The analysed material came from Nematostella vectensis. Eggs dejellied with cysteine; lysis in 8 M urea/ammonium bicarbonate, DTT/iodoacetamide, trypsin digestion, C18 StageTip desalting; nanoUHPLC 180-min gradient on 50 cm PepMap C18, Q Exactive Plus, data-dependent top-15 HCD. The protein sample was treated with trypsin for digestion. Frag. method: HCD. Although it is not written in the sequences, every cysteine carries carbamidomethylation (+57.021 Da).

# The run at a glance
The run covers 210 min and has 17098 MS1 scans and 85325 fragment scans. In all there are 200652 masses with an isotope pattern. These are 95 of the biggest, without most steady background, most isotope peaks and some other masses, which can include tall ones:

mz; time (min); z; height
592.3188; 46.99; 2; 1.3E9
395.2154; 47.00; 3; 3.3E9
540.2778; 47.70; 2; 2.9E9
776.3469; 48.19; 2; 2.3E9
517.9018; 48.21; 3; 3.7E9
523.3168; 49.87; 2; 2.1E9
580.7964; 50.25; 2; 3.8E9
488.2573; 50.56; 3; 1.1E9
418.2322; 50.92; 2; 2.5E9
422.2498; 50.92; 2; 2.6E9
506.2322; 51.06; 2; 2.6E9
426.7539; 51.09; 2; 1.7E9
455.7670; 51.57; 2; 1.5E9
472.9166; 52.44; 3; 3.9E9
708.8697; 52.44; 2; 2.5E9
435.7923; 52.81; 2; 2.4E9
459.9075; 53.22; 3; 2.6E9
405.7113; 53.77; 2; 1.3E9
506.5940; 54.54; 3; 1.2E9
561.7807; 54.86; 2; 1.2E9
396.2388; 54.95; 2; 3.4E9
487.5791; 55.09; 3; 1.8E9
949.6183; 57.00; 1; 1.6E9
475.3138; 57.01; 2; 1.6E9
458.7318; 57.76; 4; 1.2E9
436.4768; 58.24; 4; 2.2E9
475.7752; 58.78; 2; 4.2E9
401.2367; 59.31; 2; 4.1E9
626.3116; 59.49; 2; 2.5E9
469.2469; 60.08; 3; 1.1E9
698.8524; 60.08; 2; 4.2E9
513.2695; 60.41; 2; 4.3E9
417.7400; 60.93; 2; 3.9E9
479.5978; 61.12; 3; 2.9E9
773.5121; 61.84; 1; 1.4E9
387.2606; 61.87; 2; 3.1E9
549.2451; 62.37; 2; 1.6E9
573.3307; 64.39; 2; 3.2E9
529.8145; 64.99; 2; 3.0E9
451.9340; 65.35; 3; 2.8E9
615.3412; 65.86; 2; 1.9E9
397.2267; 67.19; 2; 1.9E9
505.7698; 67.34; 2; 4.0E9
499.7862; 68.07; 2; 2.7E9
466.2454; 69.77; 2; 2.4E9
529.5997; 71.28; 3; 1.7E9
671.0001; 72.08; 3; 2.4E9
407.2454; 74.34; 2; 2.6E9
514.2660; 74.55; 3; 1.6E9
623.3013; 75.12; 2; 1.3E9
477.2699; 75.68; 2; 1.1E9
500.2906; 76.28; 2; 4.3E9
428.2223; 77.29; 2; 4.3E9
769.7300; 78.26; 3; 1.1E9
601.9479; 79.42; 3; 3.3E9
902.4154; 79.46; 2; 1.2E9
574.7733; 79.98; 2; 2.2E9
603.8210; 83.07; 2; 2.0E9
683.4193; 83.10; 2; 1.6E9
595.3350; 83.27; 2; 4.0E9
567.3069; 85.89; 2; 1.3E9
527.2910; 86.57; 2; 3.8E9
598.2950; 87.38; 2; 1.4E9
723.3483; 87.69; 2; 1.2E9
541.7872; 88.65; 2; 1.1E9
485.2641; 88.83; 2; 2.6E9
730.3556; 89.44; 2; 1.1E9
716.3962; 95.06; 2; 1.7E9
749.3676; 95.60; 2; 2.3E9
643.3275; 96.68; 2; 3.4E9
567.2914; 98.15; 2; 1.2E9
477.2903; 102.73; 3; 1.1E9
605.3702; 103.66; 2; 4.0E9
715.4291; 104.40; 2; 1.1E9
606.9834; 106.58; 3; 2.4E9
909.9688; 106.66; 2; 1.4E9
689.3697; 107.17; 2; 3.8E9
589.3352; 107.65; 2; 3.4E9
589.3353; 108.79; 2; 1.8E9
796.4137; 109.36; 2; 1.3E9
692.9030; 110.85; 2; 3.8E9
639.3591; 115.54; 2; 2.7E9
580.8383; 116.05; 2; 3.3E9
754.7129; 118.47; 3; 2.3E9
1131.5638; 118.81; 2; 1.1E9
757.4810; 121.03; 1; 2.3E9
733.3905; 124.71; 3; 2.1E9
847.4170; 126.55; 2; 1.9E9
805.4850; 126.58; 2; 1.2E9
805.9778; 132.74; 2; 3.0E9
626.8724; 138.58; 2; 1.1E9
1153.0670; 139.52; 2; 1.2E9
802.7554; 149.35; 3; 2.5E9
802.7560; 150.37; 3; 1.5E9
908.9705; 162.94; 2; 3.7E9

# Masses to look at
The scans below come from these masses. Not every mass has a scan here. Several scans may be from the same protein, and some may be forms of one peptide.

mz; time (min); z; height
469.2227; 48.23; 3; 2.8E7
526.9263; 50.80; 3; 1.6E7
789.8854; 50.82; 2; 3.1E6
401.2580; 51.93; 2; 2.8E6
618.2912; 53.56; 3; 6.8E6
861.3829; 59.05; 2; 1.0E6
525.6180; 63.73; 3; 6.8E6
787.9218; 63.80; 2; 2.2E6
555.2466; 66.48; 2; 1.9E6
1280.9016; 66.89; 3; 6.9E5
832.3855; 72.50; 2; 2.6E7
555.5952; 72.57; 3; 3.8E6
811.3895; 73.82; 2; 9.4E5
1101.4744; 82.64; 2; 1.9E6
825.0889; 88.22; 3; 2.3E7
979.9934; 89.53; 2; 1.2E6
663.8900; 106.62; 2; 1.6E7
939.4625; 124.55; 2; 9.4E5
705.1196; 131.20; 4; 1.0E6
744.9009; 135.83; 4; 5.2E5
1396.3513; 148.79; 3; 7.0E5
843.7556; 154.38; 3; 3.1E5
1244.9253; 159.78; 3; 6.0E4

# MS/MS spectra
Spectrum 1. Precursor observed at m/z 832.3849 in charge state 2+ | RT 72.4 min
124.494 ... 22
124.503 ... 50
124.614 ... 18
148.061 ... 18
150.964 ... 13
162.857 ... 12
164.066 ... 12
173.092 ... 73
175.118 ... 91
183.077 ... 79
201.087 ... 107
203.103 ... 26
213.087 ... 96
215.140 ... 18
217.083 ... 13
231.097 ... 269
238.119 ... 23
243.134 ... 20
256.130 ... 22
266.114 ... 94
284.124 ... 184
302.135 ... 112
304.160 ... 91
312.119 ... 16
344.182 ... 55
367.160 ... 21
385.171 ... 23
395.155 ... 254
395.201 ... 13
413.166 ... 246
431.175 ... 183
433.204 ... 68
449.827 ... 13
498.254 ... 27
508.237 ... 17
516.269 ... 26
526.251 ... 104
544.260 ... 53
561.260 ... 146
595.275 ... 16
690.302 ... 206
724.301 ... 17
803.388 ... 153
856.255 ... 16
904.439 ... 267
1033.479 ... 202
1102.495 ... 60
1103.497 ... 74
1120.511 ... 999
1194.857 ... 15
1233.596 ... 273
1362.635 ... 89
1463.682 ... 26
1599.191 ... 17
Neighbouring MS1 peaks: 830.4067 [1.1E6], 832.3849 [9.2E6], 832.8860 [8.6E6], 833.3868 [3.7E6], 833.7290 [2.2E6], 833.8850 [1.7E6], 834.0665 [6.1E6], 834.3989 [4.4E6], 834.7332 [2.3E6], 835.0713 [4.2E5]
Annotated peaks:
- 1120.51: y9
- 1233.60: y10
- 231.10: int. TE
- 904.44: y7
- 413.17: b4-H2O
- 690.30: y5
- 1033.48: y8
- 284.12: b3-H2O
- 431.18: b4
- 803.39: y6
- 561.26: y4
- 302.14: b3
- 201.09: b2
- 526.25: b5-H2O
- 213.09: int. TE-H2O
- 175.12: y1
- 304.16: y2
- 1362.64: y11
- 183.08: b2-H2O
- 1103.50: b10
- 173.09: a2
- 433.20: y3
- 1102.50: y9-H2O
- 344.18: int. TEI
- 544.26: b5
- 203.10: int. TE-CO
- 1463.68: y12
- 516.27: a5
- 243.13: int. EI
- 215.14: int. TL
- 508.24: y8-H2O++
- 217.08: int. SE
Match: EATEISETLEQEER
Conf.: 99%
Protein: 14-3-3 domain-containing protein (NEMVEDRAFT_v1g184113, A7S0E0)

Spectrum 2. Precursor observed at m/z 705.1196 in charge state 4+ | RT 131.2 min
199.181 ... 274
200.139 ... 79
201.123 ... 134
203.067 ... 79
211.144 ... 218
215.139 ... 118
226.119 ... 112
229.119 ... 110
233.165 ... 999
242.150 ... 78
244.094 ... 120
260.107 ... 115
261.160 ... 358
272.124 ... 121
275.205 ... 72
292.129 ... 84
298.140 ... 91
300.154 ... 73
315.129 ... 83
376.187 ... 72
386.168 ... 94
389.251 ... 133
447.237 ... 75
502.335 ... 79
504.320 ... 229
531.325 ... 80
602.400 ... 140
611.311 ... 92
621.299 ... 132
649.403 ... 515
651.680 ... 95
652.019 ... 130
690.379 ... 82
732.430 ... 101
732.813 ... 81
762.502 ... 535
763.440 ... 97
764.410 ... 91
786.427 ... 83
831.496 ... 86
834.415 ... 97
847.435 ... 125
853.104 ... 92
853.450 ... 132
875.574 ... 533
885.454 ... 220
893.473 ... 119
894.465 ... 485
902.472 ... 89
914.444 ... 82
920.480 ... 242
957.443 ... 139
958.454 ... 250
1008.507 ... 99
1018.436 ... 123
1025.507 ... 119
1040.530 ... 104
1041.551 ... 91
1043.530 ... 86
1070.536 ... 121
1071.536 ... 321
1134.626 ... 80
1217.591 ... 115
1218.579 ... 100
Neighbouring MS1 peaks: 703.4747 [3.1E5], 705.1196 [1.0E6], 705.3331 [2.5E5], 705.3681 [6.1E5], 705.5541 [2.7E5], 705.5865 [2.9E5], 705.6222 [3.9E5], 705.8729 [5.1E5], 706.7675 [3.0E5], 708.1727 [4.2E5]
Annotated peaks:
- 233.17: a2
- 875.57: y7
- 649.40: y5
- 261.16: b2
- 389.25: y3
- 853.10: y21+++
- 502.34: y4
- 376.19: b3
- 275.21: y2
Match: LFDSICNNKWFTDTSIILFLNKK
Conf.: 90%
Protein: Uncharacterized protein (NEMVEDRAFT_v1g177378, A7RG04)

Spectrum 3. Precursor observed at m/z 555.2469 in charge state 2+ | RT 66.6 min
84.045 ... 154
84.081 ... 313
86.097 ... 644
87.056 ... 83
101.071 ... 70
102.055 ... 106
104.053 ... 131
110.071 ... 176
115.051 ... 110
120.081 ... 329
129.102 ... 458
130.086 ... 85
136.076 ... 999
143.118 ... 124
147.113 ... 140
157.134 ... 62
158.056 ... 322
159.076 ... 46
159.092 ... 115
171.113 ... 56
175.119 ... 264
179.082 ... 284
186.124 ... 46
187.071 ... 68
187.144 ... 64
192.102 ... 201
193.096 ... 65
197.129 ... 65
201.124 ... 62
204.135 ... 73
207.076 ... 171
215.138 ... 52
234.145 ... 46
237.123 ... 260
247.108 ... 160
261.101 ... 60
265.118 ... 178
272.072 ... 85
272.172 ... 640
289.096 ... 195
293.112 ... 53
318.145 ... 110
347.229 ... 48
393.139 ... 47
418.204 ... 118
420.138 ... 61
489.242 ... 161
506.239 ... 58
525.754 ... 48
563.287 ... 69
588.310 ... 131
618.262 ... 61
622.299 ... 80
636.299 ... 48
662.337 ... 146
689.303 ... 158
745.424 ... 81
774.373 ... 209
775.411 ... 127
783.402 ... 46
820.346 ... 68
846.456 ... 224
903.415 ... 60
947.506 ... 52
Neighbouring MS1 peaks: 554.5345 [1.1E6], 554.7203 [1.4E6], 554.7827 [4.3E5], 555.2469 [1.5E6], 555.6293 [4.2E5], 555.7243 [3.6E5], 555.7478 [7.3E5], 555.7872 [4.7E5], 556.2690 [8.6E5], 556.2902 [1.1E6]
Annotated peaks:
- 136.08: imm(Y)
- 179.08: a1
- 175.12: y1
- 774.37: y8
- 207.08: b1
- 489.24: y5
- 84.05: imm(E-H2O)
- 588.31: y6
- 418.20: y4
- 102.06: imm(E)
- 820.35: b8
- 903.42: y9
- 393.14: b3
Match: [+43.0058]-YEGEVAGADR
Conf.: 90%
Protein: 14-3-3 domain-containing protein (NEMVEDRAFT_v1g184113, A7S0E0)

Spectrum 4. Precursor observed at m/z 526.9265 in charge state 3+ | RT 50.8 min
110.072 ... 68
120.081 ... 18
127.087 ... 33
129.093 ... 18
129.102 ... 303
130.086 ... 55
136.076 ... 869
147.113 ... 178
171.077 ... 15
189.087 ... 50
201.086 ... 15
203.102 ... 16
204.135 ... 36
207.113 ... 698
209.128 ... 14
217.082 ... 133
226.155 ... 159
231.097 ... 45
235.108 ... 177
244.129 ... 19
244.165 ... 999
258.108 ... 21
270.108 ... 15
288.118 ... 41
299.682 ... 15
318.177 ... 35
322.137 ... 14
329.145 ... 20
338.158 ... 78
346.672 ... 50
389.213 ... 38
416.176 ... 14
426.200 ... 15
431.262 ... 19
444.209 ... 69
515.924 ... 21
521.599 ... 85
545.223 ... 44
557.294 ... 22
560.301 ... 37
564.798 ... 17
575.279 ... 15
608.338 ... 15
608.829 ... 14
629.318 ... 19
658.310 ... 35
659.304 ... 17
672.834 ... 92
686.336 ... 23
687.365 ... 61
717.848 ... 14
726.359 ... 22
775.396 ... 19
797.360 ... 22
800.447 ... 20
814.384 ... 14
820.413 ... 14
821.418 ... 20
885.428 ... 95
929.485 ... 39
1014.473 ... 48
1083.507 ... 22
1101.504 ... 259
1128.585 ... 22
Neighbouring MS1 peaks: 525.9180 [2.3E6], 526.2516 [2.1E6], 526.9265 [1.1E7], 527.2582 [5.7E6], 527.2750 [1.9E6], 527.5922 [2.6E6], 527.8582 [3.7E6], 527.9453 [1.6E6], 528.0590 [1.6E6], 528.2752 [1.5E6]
Annotated peaks:
- 244.17: y2
- 136.08: imm(Y)
- 207.11: a2
- 129.10: y1-H2O
- 147.11: y1
- 235.11: b2
- 226.16: y2-H2O
- 217.08: int. SE
- 672.83: y12++
- 444.21: int. AEKD
- 687.37: y6
- 130.09: y1-NH3
- 189.09: int. SE-CO
- 288.12: int. SEA
- 929.49: y8
- 1128.59: y10
- 258.11: int. QE
- 800.45: y7
- 329.15: int. EAQ
- 244.13: int. KD
- 629.32: y11++
- 564.80: y10++
- 659.30: b12-H2O++
- 270.11: int. SEA-H2O
- 201.09: int. EA
- 322.14: b3
- 416.18: int. SEAQ
Match: AYSEAQEIAEKDPK
Conf.: 99%
Protein: 14-3-3 domain-containing protein (NEMVEDRAFT_v1g184113, A7S0E0)

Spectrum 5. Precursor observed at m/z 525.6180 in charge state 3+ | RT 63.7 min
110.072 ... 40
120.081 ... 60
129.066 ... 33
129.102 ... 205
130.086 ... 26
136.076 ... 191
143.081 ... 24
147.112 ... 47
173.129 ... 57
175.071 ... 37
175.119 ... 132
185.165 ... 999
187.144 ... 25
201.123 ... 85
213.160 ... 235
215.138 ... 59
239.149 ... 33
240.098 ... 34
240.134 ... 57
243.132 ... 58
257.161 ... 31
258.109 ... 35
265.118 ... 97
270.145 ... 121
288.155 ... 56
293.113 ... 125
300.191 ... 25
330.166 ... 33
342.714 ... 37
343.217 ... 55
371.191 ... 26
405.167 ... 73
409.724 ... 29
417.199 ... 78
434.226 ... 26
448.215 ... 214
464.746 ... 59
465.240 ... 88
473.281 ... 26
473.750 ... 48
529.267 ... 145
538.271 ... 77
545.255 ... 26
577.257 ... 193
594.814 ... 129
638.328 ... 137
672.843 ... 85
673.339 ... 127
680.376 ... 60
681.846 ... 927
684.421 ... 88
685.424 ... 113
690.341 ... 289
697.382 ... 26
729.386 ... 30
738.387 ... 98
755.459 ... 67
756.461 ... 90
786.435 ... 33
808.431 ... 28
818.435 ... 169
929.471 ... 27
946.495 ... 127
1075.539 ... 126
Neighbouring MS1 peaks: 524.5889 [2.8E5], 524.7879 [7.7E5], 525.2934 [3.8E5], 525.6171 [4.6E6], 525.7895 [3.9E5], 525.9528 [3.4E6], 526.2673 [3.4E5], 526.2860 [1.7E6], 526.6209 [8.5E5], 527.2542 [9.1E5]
Annotated peaks:
- 185.17: a2
- 681.85: y12++
- 690.34: y6
- 213.16: b2
- 448.22: y4
- 577.26: y5
- 818.44: y7
- 529.27: y9-H2O++
- 638.33: y11++
- 175.12: y1
- 594.81: y10++
- 946.50: y8
- 673.34: y12-NH3++
- 1075.54: y9
- 270.15: int. ISS-H2O
- 738.39: y13++
- 465.24: y8-NH3++
- 672.84: y12-H2O++
- 201.12: int. IS
- 417.20: int. SSIE
- 538.27: y9++
- 464.75: y8-H2O++
- 215.14: int. IE-CO
- 243.13: int. IE
- 173.13: int. IS-CO
- 288.16: int. ISS
- 473.75: y8++
- 175.07: int. SS
- 258.11: int. EQ
- 240.10: int. EQ-H2O
- 330.17: int. SIE
- 257.16: int. QK
- 729.39: y13-H2O++
- 409.72: y7++
- 929.47: y8-NH3
- 371.19: int. IEQ
- 300.19: b3
Match: VISSIEQKLEGSER
Conf.: 99%
Protein: 14-3-3 domain-containing protein (NEMVEDRAFT_v1g184113, A7S0E0)

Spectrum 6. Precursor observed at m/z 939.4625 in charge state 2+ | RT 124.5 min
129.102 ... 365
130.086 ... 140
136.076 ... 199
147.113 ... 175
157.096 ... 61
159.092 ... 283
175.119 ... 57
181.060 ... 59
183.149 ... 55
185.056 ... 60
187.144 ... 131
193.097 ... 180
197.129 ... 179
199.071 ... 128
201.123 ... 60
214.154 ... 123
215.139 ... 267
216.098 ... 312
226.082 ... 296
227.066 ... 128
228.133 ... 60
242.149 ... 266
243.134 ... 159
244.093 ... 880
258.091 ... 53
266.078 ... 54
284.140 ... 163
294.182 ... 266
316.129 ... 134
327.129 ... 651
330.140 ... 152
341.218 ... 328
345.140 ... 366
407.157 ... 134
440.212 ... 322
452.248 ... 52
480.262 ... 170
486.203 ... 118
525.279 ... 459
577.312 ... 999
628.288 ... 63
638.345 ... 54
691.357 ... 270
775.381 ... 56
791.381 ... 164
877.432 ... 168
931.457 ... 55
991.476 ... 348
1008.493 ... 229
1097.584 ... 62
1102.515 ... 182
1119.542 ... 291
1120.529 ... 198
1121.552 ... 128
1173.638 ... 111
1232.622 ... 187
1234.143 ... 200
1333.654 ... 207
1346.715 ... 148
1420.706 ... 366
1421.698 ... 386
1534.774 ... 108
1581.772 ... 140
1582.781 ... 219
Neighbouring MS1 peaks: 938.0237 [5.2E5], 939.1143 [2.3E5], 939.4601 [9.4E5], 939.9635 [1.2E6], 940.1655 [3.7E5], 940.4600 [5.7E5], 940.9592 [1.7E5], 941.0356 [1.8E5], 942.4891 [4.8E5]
Annotated peaks:
- 577.31: y4
- 244.09: b2
- 327.13: b3-H2O
- 1421.70: y11 M+1
- 345.14: b3
- 1420.71: y11
- 129.10: y1-H2O
- 991.48: y7
- 440.21: b4-H2O
- 216.10: a2
- 226.08: b2-H2O
- 1119.54: y8
- 159.09: imm(W)
- 691.36: y5
- 215.14: int. TL
- 242.15: int. LQ
- 294.18: y2
- 1333.65: y10
- 1232.62: y9
- 1102.52: y8-NH3
- 197.13: int. TL-H2O
- 147.11: y1
- 480.26: y3
- 877.43: y6
- 284.14: int. PW
- 130.09: y1-NH3
- 187.14: int. TL-CO
- 227.07: b2-NH3
- 214.15: int. LQ-CO
- 628.29: b6-H2O
- 201.12: int. LS
Match: NETLSTLQNWNPWFK
Conf.: 99%
Protein: HSac2 domain-containing protein (NEMVEDRAFT_v1g127574, A7SQI5)

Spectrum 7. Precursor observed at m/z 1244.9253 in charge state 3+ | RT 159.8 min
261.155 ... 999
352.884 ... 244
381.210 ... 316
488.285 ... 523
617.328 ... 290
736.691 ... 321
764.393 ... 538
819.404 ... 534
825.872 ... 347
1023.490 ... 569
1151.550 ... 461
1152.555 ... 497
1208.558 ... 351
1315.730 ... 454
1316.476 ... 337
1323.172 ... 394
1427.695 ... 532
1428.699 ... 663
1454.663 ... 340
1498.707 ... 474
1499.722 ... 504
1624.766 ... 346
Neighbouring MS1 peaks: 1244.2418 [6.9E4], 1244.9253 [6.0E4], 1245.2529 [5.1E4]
Annotated peaks:
- 261.16: y2
- 1428.70: y11 M+1
- 1023.49: y8
- 764.39: y6
- 819.40: b7
- 1427.70: y11
- 488.29: y4
- 1152.56: y9 M+1
- 1151.55: y9
- 1208.56: b10
- 381.21: b4-H2O
- 617.33: y5
Match: SPLTICFPEYTGSNTYEEAAAYIQMQFENLNK via the M+3 peak
Conf.: 80%
Not ruled out: SPLTICFPEYTGSN[+0.9840]TYEEAAAYIQMQFENLNK via the M+2 peak (prob. 10%)
The extra dalton could be deamidation or an isotope peak.
Protein: Uncharacterized protein (NEMVEDRAFT_v1g177378, A7RG04)

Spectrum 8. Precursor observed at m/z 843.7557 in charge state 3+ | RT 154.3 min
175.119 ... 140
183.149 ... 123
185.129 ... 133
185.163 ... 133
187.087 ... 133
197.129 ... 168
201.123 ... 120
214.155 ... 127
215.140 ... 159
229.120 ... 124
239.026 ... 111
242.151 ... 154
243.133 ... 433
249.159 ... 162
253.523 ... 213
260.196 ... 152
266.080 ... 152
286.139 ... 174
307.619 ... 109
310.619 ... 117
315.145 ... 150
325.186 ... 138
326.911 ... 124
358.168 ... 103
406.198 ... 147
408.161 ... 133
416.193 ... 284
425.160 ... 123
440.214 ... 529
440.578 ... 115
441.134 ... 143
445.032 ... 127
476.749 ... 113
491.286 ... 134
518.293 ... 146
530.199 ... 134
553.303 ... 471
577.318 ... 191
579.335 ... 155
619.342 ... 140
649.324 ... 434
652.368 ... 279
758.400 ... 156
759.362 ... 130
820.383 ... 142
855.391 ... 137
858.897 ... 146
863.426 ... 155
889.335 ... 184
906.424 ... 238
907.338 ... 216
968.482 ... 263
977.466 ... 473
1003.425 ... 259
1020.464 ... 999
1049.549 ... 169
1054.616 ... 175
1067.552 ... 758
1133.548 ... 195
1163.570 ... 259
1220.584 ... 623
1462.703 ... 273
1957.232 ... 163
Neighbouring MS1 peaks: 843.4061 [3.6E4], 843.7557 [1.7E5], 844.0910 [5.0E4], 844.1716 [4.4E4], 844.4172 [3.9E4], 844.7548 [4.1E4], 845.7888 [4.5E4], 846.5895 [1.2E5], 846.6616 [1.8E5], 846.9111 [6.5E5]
Annotated peaks:
- 1020.46: y8
- 1067.55: b10
- 1220.58: y10
- 440.21: int. PVQD
- 649.32: y5
- 416.19: b4
- 652.37: int. PVQDLV
- 1462.70: y12
- 968.48: b9
- 1003.43: y8-NH3
- 906.42: y7
- 1133.55: y9
- 1049.55: b10-H2O
- 260.20: y2
- 315.15: b3
- 325.19: int. PVQ
- 855.39: b8
- 759.36: y6-H2O
Match: AGWTPVQDLVIESLNEQMEELK
Conf.: 99%
Protein: Dystrophin (NEMVEDRAFT_v1g105253, A7S5C8)

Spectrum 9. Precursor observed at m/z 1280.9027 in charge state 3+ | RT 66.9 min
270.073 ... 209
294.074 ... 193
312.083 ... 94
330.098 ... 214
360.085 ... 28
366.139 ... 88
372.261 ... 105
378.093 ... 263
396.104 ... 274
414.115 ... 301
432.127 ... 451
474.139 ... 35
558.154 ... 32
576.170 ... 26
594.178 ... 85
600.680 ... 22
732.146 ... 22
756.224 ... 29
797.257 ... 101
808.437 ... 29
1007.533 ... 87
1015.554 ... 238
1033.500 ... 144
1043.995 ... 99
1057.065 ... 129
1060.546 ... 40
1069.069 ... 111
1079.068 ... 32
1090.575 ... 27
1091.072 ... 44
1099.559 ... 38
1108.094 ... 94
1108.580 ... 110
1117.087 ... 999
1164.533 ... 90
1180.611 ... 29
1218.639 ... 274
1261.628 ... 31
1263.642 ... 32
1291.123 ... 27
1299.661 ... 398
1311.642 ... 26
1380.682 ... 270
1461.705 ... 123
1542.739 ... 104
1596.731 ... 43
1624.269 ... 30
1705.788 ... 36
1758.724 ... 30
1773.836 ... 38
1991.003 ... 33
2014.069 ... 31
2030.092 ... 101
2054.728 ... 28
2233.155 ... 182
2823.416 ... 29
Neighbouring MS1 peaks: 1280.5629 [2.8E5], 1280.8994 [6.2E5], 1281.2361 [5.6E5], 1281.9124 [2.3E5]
Annotated peaks: no assignments
Match: unidentified

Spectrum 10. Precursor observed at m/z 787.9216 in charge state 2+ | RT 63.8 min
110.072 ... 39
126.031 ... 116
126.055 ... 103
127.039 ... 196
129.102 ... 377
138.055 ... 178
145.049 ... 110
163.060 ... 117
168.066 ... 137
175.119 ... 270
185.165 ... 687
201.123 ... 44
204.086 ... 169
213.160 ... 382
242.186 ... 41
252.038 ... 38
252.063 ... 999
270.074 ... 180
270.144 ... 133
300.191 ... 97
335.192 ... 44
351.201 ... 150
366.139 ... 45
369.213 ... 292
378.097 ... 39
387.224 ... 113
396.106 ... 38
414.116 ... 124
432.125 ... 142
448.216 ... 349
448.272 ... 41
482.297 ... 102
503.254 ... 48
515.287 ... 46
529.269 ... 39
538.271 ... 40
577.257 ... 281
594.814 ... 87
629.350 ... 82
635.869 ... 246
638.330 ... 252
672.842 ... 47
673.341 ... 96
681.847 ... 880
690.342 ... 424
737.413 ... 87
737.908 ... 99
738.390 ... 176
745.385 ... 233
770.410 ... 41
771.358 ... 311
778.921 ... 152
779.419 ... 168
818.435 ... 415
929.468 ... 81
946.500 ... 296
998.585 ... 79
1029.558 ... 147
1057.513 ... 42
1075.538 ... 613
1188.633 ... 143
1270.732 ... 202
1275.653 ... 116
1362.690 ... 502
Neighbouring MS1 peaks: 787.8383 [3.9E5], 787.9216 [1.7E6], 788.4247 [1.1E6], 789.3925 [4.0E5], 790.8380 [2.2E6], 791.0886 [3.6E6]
Same neutral mass as scan 5, in a different charge state and at about the same time. Shared peaks include that scan's y7, y8, y9, y9++, y10++, y11++, y12++ and y13++.
Annotated peaks:
- 681.85: y12++
- 185.17: a2
- 1075.54: y9
- 1362.69: y12
- 690.34: y6
- 818.44: y7
- 213.16: b2
- 448.22: y4
- 946.50: y8
- 369.21: b4-H2O
- 577.26: y5
- 175.12: y1
- 638.33: y11++
- 738.39: y13++
- 779.42: parent-H2O++ M+1
- 778.92: parent-H2O++
- 1275.65: y11
- 387.22: b4
- 482.30: b5-H2O
- 300.19: b3
- 594.81: y10++
- 629.35: b6
- 929.47: y8-NH3
- 998.59: b9
- 672.84: y12-H2O++
- 201.12: int. IS
- 242.19: int. KL
- 538.27: y9++
- 529.27: y9-H2O++
Match: VISSIEQKLEGSER
Conf.: 99%
Protein: 14-3-3 domain-containing protein (NEMVEDRAFT_v1g184113, A7S0E0)

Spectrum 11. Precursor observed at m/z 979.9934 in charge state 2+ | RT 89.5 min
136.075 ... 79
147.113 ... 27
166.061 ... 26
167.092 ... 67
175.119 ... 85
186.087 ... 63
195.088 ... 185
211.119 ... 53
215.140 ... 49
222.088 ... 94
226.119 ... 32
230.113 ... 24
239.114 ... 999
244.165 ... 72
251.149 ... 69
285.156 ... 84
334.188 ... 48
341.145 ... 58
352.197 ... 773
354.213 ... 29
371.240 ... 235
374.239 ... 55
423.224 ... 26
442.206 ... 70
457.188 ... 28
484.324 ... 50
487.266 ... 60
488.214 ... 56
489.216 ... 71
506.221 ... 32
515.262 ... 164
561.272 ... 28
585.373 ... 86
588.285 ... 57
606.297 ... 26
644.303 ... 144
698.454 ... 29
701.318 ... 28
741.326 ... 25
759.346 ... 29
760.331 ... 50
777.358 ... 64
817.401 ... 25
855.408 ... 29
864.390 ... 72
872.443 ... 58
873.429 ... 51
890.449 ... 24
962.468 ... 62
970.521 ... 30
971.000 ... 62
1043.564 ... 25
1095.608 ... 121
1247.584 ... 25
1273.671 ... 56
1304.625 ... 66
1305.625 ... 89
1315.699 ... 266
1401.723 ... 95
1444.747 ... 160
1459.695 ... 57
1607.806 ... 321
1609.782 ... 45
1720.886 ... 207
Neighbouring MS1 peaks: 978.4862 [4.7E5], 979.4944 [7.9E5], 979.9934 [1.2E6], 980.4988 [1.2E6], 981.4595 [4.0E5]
Annotated peaks:
- 239.11: b2
- 352.20: b3
- 1607.81: y14
- 1315.70: y12
- 371.24: y3
- 1720.89: y15
- 515.26: b4
- 1444.75: y13
- 644.30: b5
- 1095.61: y10
- 585.37: y5
- 175.12: y1
- 136.08: imm(Y)
- 864.39: b7
- 251.15: int. HL
- 186.09: int. GQ
- 971.00: parent-H2O++
- 487.27: a4
- 211.12: a2
- 484.32: y4
- 215.14: int. IT
- 334.19: b3-H2O
- 354.21: y3-NH3
- 698.45: y6
- 701.32: b6
Match: THLYEGYDPGQITLPVR
Conf.: 90%
Protein: Purine nucleoside phosphorylase (NEMVEDRAFT_v1g207799, A7S700)

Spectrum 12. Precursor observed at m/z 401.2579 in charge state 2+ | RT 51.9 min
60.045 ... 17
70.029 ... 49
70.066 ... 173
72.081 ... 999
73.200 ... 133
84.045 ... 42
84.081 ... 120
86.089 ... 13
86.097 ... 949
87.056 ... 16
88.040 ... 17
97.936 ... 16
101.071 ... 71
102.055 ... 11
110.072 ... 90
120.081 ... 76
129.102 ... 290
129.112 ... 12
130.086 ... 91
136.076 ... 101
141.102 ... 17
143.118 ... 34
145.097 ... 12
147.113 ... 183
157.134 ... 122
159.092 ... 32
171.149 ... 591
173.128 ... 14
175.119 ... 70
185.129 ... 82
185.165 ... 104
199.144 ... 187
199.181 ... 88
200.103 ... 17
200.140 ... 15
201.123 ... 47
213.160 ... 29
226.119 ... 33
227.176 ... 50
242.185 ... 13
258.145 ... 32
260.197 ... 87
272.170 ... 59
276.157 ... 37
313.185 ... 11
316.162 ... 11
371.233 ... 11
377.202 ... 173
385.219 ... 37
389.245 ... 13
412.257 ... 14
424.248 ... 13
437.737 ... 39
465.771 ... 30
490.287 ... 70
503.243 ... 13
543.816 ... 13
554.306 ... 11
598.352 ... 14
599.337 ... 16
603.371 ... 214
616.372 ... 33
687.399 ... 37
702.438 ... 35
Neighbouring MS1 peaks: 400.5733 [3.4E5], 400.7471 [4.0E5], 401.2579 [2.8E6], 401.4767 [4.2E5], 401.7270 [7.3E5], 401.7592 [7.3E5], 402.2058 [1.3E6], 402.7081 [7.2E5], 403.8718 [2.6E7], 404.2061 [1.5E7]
Annotated peaks:
- 72.08: imm(V)
- 86.10: imm(L/I)
- 171.15: a2
- 129.10: y1-H2O
- 603.37: y5
- 199.14: b2
- 147.11: y1
- 377.20: y3
- 84.08: imm(K-NH3)
- 185.17: int. VI-CO
- 130.09: y1-NH3
- 199.18: int. II-CO
- 490.29: y4
- 227.18: int. II
- 84.05: imm(E-H2O)
- 276.16: y2
- 702.44: y6
- 258.15: y2-H2O
- 213.16: int. VI
- 102.06: imm(E)
Match: VVIITEK
Conf.: 99%
Protein: HSac2 domain-containing protein (NEMVEDRAFT_v1g127574, A7SQI5)

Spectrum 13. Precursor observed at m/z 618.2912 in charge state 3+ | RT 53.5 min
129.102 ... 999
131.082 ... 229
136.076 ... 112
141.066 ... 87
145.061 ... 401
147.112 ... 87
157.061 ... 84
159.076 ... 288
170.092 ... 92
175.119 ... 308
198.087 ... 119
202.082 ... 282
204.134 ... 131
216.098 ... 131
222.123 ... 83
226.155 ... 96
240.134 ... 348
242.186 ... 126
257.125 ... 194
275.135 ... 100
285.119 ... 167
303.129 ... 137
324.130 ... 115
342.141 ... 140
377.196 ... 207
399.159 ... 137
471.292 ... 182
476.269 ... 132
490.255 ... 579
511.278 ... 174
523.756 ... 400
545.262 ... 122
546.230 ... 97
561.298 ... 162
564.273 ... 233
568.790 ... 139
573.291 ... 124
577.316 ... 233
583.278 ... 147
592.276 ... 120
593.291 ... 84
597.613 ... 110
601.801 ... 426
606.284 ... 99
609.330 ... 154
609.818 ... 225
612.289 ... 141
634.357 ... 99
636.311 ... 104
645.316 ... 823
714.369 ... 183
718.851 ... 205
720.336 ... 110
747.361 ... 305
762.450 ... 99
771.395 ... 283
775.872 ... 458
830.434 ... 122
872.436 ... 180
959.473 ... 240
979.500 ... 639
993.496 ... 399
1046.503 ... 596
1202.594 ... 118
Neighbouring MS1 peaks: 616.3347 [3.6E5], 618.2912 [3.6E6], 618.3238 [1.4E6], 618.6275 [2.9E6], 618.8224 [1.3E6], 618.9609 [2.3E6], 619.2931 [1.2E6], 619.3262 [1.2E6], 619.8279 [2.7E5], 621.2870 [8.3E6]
Annotated peaks:
- 645.32: y13++
- 1046.50: y10
- 775.87: y16++
- 601.80: y12++
- 145.06: b2
- 523.76: y10++
- 175.12: y1
- 747.36: y15++
- 159.08: int. GT
- 771.40: y7
- 202.08: b3
- 959.47: y9
- 577.32: y5
- 131.08: int. GT-CO
- 377.20: y3
- 718.85: y14++
- 714.37: y6
- 872.44: y8
- 285.12: b4-H2O
- 612.29: parent-H2O+++
- 342.14: b5-H2O
- 399.16: b6-H2O
- 303.13: b4
- 476.27: y4
- 216.10: int. GGT
- 573.29: y11++
- 198.09: int. GGT-H2O
- 1202.59: y12
- 636.31: y13-H2O++
- 275.14: a4
- 546.23: b7-H2O
- 141.07: int. GT-H2O
- 593.29: y12-NH3++
Match: SGGTGGFSGVSSTGHTVAMR
Conf.: 99%
Protein: RRM domain-containing protein (NEMVEDRAFT_v1g115454, A7SEP3)

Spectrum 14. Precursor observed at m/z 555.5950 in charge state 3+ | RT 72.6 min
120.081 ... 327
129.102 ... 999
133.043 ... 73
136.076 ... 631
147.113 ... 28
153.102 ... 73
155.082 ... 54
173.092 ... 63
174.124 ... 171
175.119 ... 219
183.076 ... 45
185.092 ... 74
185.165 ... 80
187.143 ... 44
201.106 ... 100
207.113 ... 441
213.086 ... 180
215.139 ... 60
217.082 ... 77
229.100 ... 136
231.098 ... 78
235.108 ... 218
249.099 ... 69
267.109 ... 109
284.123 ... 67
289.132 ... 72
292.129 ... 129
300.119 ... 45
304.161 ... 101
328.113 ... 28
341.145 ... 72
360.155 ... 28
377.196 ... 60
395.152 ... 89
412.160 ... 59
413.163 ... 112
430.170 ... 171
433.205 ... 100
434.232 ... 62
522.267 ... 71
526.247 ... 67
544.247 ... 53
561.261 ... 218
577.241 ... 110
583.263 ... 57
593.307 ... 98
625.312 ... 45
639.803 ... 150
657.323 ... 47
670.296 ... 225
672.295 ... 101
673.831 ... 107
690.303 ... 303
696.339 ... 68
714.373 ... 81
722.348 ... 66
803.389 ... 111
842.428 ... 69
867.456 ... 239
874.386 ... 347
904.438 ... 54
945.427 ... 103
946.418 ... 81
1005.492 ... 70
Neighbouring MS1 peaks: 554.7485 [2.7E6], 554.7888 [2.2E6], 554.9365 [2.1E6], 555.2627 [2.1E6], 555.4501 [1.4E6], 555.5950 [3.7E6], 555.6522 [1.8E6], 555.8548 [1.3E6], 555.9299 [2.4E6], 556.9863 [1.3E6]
Annotated peaks:
- 690.30: y5
- 175.12: y1
- 561.26: y4
- 413.16: b4-H2O
- 803.39: y6
- 304.16: y2
- 672.30: y5-H2O
- 433.21: y3
- 284.12: b3-H2O
- 526.25: b5-H2O
- 173.09: a2
- 904.44: y7
- 183.08: b2-H2O
Match: EATEISETLEQEER via the M+1 peak
Conf.: 99%
Protein: 14-3-3 domain-containing protein (NEMVEDRAFT_v1g184113, A7S0E0)

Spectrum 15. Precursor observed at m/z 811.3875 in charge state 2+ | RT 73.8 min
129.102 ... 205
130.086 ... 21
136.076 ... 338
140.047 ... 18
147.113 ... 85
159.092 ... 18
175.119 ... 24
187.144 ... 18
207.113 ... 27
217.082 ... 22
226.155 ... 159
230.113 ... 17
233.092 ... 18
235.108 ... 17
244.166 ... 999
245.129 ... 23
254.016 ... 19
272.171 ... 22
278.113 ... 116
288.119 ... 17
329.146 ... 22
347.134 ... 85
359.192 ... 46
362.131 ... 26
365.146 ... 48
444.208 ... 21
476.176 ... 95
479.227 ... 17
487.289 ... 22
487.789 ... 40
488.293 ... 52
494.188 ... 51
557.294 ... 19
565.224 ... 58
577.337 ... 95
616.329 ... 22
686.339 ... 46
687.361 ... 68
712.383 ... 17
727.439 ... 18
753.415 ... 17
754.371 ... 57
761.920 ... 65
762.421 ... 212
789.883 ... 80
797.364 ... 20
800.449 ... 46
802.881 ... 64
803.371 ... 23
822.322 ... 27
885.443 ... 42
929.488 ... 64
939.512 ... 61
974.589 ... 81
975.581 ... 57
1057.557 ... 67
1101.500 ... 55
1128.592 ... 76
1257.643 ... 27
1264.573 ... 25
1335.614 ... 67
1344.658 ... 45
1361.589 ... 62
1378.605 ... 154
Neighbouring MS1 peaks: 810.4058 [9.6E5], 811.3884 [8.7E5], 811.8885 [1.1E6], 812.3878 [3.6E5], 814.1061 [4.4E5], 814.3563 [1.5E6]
Relative to scan 4, the neutral mass is about 43.00 Da heavier. Shared peaks include scan 4's y1, y2, y6, y7, y8 and y10. Moved by the same mass: that scan's b2 to 278.11, b3 to 365.15.
Annotated peaks:
- 244.17: y2
- 136.08: imm(Y)
- 129.10: y1-H2O
- 226.16: y2-H2O
- 1378.61: b12
- 278.11: b2
- 476.18: b4-H2O
- 347.13: b3-H2O
- 147.11: y1
- 1128.59: y10
- 687.36: y6
- 1057.56: y9
- 802.88: parent-NH3++
- 929.49: y8
- 1361.59: b12-NH3
- 565.22: b5
- 754.37: y13++
- 494.19: b4
- 365.15: b3
- 800.45: y7
- 359.19: y3
- 1344.66: y12
- 1257.64: y11
- 822.32: b7
- 329.15: int. EAQ
- 487.29: y4
- 217.08: int. SE
- 616.33: y5
- 130.09: y1-NH3
- 444.21: int. AEKD
- 288.12: int. SEA
Match: [+43.0058]-AYSEAQEIAEKDPK
Conf.: 90%
Protein: 14-3-3 domain-containing protein (NEMVEDRAFT_v1g184113, A7S0E0)

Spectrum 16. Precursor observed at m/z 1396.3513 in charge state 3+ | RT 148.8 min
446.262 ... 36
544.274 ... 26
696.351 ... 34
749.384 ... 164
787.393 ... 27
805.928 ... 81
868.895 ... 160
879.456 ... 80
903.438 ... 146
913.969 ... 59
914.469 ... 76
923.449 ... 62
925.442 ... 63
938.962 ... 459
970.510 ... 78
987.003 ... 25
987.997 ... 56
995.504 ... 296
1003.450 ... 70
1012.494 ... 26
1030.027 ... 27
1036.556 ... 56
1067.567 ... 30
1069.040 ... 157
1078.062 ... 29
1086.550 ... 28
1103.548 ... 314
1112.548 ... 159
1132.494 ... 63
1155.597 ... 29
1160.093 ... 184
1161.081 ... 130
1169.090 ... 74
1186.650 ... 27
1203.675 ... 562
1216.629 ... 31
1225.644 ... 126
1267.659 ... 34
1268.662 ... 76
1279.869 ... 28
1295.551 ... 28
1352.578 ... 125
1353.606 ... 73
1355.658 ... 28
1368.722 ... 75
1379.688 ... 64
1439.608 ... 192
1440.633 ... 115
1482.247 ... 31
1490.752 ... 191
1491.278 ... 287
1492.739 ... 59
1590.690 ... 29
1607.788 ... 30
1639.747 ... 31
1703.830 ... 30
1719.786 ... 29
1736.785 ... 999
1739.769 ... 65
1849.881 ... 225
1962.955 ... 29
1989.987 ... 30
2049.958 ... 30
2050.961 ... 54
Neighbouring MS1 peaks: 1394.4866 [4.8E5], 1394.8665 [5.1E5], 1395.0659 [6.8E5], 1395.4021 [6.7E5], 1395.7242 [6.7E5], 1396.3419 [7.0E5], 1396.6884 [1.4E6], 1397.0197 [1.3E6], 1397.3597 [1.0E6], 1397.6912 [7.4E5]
Annotated peaks: no assignments
Match: no reliable match

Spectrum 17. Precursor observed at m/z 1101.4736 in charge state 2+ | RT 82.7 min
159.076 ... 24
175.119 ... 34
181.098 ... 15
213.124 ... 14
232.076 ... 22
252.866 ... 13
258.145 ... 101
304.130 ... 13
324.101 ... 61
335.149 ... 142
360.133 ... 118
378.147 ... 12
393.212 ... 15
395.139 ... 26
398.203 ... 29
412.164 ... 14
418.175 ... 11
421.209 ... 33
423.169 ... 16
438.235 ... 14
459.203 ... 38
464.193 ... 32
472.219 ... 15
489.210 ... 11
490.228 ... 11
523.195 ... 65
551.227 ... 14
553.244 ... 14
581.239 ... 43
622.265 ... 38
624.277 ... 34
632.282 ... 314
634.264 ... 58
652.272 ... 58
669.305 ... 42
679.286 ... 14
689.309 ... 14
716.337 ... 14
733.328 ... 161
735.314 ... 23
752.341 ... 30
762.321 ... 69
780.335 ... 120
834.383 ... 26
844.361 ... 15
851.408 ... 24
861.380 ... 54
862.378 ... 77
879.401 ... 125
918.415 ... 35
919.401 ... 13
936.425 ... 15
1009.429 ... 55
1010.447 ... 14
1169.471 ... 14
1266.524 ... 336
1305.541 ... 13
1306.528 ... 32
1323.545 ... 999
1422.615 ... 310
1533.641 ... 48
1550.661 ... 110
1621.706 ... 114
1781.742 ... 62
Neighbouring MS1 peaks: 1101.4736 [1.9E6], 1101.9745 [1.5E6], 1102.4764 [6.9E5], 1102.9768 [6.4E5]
Annotated peaks:
- 1323.55: y11
- 1266.52: y10
- 632.28: y5
- 1422.62: y12
- 733.33: y6
- 335.15: y2
- 879.40: b8
- 780.34: b7
- 360.13: int. CAQ
- 1621.71: y14
- 1550.66: y13
- 258.15: b3
- 862.38: y7
- 762.32: b7-H2O
- 523.20: int. YCAQ
- 1781.74: y15
- 324.10: int. YC
- 634.26: b6-H2O
- 652.27: b6
- 1533.64: y13-NH3
- 581.24: b5
- 459.20: int. CAQV
- 918.42: b9-H2O
- 175.12: y1
- 624.28: a6
- 421.21: b4
- 464.19: y3
- 1306.53: y11-NH3
- 752.34: a7
- 395.14: int. YCA
- 851.41: a8
- 159.08: b2
- 232.08: int. CA
- 423.17: int. VYC
- 393.21: a4
- 936.43: b9
- 844.36: y7-H2O
- 553.24: a5
- 1169.47: y9
- 1305.54: y11-H2O
- 919.40: b9-NH3
Match: TGVYCAQVGPCFETPAECR
Conf.: 99%
Protein: Purine nucleoside phosphorylase (NEMVEDRAFT_v1g207799, A7S700)

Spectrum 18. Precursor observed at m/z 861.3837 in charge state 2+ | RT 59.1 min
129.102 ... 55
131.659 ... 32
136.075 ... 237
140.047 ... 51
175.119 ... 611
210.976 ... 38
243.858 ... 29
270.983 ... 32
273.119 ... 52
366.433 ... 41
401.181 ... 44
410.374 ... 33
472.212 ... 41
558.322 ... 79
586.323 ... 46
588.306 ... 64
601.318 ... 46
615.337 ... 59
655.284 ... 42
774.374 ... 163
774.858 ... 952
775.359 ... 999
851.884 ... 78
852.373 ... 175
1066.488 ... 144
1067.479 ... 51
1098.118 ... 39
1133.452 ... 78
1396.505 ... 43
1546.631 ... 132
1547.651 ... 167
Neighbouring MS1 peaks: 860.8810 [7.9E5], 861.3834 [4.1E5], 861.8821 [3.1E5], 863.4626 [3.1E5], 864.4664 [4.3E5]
Annotated peaks:
- 775.36: y13++ M+1
- 774.86: y13++
- 175.12: y1
- 136.08: imm(Y)
- 852.37: parent-NH3++
- 774.37: y8
- 1066.49: y10
- 1546.63: b14
- 1133.45: b9
- 851.88: parent-H2O++
- 588.31: y6
- 273.12: y2-NH3
- 401.18: y4-NH3
- 655.28: b5
- 472.21: y5-NH3
Match: GDYYRYEGEVAGADR via the M+1 peak
Conf.: 90%
Protein: 14-3-3 domain-containing protein (NEMVEDRAFT_v1g184113, A7S0E0)

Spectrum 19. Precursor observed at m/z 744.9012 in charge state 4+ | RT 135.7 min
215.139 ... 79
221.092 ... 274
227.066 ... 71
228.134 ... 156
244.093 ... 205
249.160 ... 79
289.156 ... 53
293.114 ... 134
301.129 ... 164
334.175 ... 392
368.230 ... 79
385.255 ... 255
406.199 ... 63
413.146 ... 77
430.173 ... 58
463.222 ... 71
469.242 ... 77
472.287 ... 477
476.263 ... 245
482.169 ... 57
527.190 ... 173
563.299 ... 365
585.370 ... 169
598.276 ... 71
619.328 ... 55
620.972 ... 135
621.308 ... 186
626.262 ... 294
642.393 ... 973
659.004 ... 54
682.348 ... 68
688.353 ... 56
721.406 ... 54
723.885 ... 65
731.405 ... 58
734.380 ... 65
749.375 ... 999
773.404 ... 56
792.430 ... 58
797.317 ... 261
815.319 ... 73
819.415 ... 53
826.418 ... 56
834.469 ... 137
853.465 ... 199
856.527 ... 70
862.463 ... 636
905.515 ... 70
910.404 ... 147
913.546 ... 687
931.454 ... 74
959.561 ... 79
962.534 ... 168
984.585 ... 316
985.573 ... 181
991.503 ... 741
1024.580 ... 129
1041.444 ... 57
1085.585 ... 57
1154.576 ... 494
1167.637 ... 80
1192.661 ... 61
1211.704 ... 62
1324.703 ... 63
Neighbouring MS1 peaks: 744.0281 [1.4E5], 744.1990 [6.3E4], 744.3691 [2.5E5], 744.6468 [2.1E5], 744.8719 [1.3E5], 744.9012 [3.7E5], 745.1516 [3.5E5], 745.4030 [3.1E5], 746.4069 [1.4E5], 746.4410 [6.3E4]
Annotated peaks:
- 642.39: y6
- 913.55: y9
- 472.29: y4
- 984.59: y10
- 626.26: b5-NH3
- 797.32: b7-H2O
- 385.26: y3
- 244.09: b2
- 527.19: b4-NH3
- 585.37: y5
- 301.13: int. WN
- 228.13: y4-NH3++
- 910.40: b8-H2O
- 1024.58: y19++
- 215.14: int. LT
- 368.23: y3-NH3
- 413.15: b3-NH3
- 931.45: b16-NH3++
- 815.32: b7
- 227.07: b2-NH3
- 856.53: y8
- 1211.70: y12
- 430.17: b3
- 1041.44: b9-H2O
- 688.35: b18+++
Match: QDWNVGDIMVIKDHINLAGLTGLSPLR via the M+1 peak
Conf.: 90%
Protein: Purine nucleoside phosphorylase (NEMVEDRAFT_v1g207799, A7S700)

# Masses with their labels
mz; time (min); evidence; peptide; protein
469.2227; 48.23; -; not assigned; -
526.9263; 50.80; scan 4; AYSEAQEIAEKDPK; 14-3-3 domain-containing protein (A7S0E0)
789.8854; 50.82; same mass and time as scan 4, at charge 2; AYSEAQEIAEKDPK; 14-3-3 domain-containing protein (A7S0E0)
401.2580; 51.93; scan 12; VVIITEK; HSac2 domain-containing protein (A7SQI5)
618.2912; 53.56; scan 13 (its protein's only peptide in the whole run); SGGTGGFSGVSSTGHTVAMR; RRM domain-containing protein (A7SEP3) (rests on one peptide)
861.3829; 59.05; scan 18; GDYYRYEGEVAGADR via the M+1 peak; 14-3-3 domain-containing protein (A7S0E0)
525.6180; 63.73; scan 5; VISSIEQKLEGSER; 14-3-3 domain-containing protein (A7S0E0)
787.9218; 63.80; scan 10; VISSIEQKLEGSER; 14-3-3 domain-containing protein (A7S0E0)
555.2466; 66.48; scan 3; [+43.0058]-YEGEVAGADR; 14-3-3 domain-containing protein (A7S0E0)
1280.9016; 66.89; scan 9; not assigned; -
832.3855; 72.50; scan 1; EATEISETLEQEER; 14-3-3 domain-containing protein (A7S0E0)
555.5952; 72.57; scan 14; EATEISETLEQEER via the M+1 peak; 14-3-3 domain-containing protein (A7S0E0)
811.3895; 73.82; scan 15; [+43.0058]-AYSEAQEIAEKDPK; 14-3-3 domain-containing protein (A7S0E0)
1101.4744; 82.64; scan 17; TGVYCAQVGPCFETPAECR; Purine nucleoside phosphorylase (A7S700)
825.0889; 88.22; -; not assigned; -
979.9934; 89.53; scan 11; THLYEGYDPGQITLPVR; Purine nucleoside phosphorylase (A7S700)
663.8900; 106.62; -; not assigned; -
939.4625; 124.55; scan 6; NETLSTLQNWNPWFK; HSac2 domain-containing protein (A7SQI5)
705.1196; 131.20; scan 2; LFDSICNNKWFTDTSIILFLNKK; Uncharacterized protein (A7RG04)
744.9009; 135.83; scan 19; QDWNVGDIMVIKDHINLAGLTGLSPLR via the M+1 peak; Purine nucleoside phosphorylase (A7S700)
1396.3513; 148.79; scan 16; not assigned; -
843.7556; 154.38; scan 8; AGWTPVQDLVIESLNEQMEELK; Dystrophin (A7S5C8)
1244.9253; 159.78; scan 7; SPLTICFPEYTGSNTYEEAAAYIQMQFENLNK via the M+3 peak (uncertain); Uncharacterized protein (A7RG04)

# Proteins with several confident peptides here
- Scans 1, 3, 4, 5, 10, 14, 15 and 18: 5 peptides of 14-3-3 domain-containing protein (NEMVEDRAFT_v1g184113, A7S0E0). These scans cover residues 29-42, 62-75, 124-138 and 149-162 of its 242 residues.
- Scans 2 and 7: 2 peptides of Uncharacterized protein (NEMVEDRAFT_v1g177378, A7RG04). These scans cover residues 249-271 and 281-312 of its 354 residues.
- Scans 6 and 12: 2 peptides of HSac2 domain-containing protein (NEMVEDRAFT_v1g127574, A7SQI5). These scans cover residues 47-53 and 110-124 of its 212 residues.
- Scans 11, 17 and 19: 3 peptides of Purine nucleoside phosphorylase (NEMVEDRAFT_v1g207799, A7S700). These scans cover residues 96-112, 133-159 and 200-218 of its 295 residues.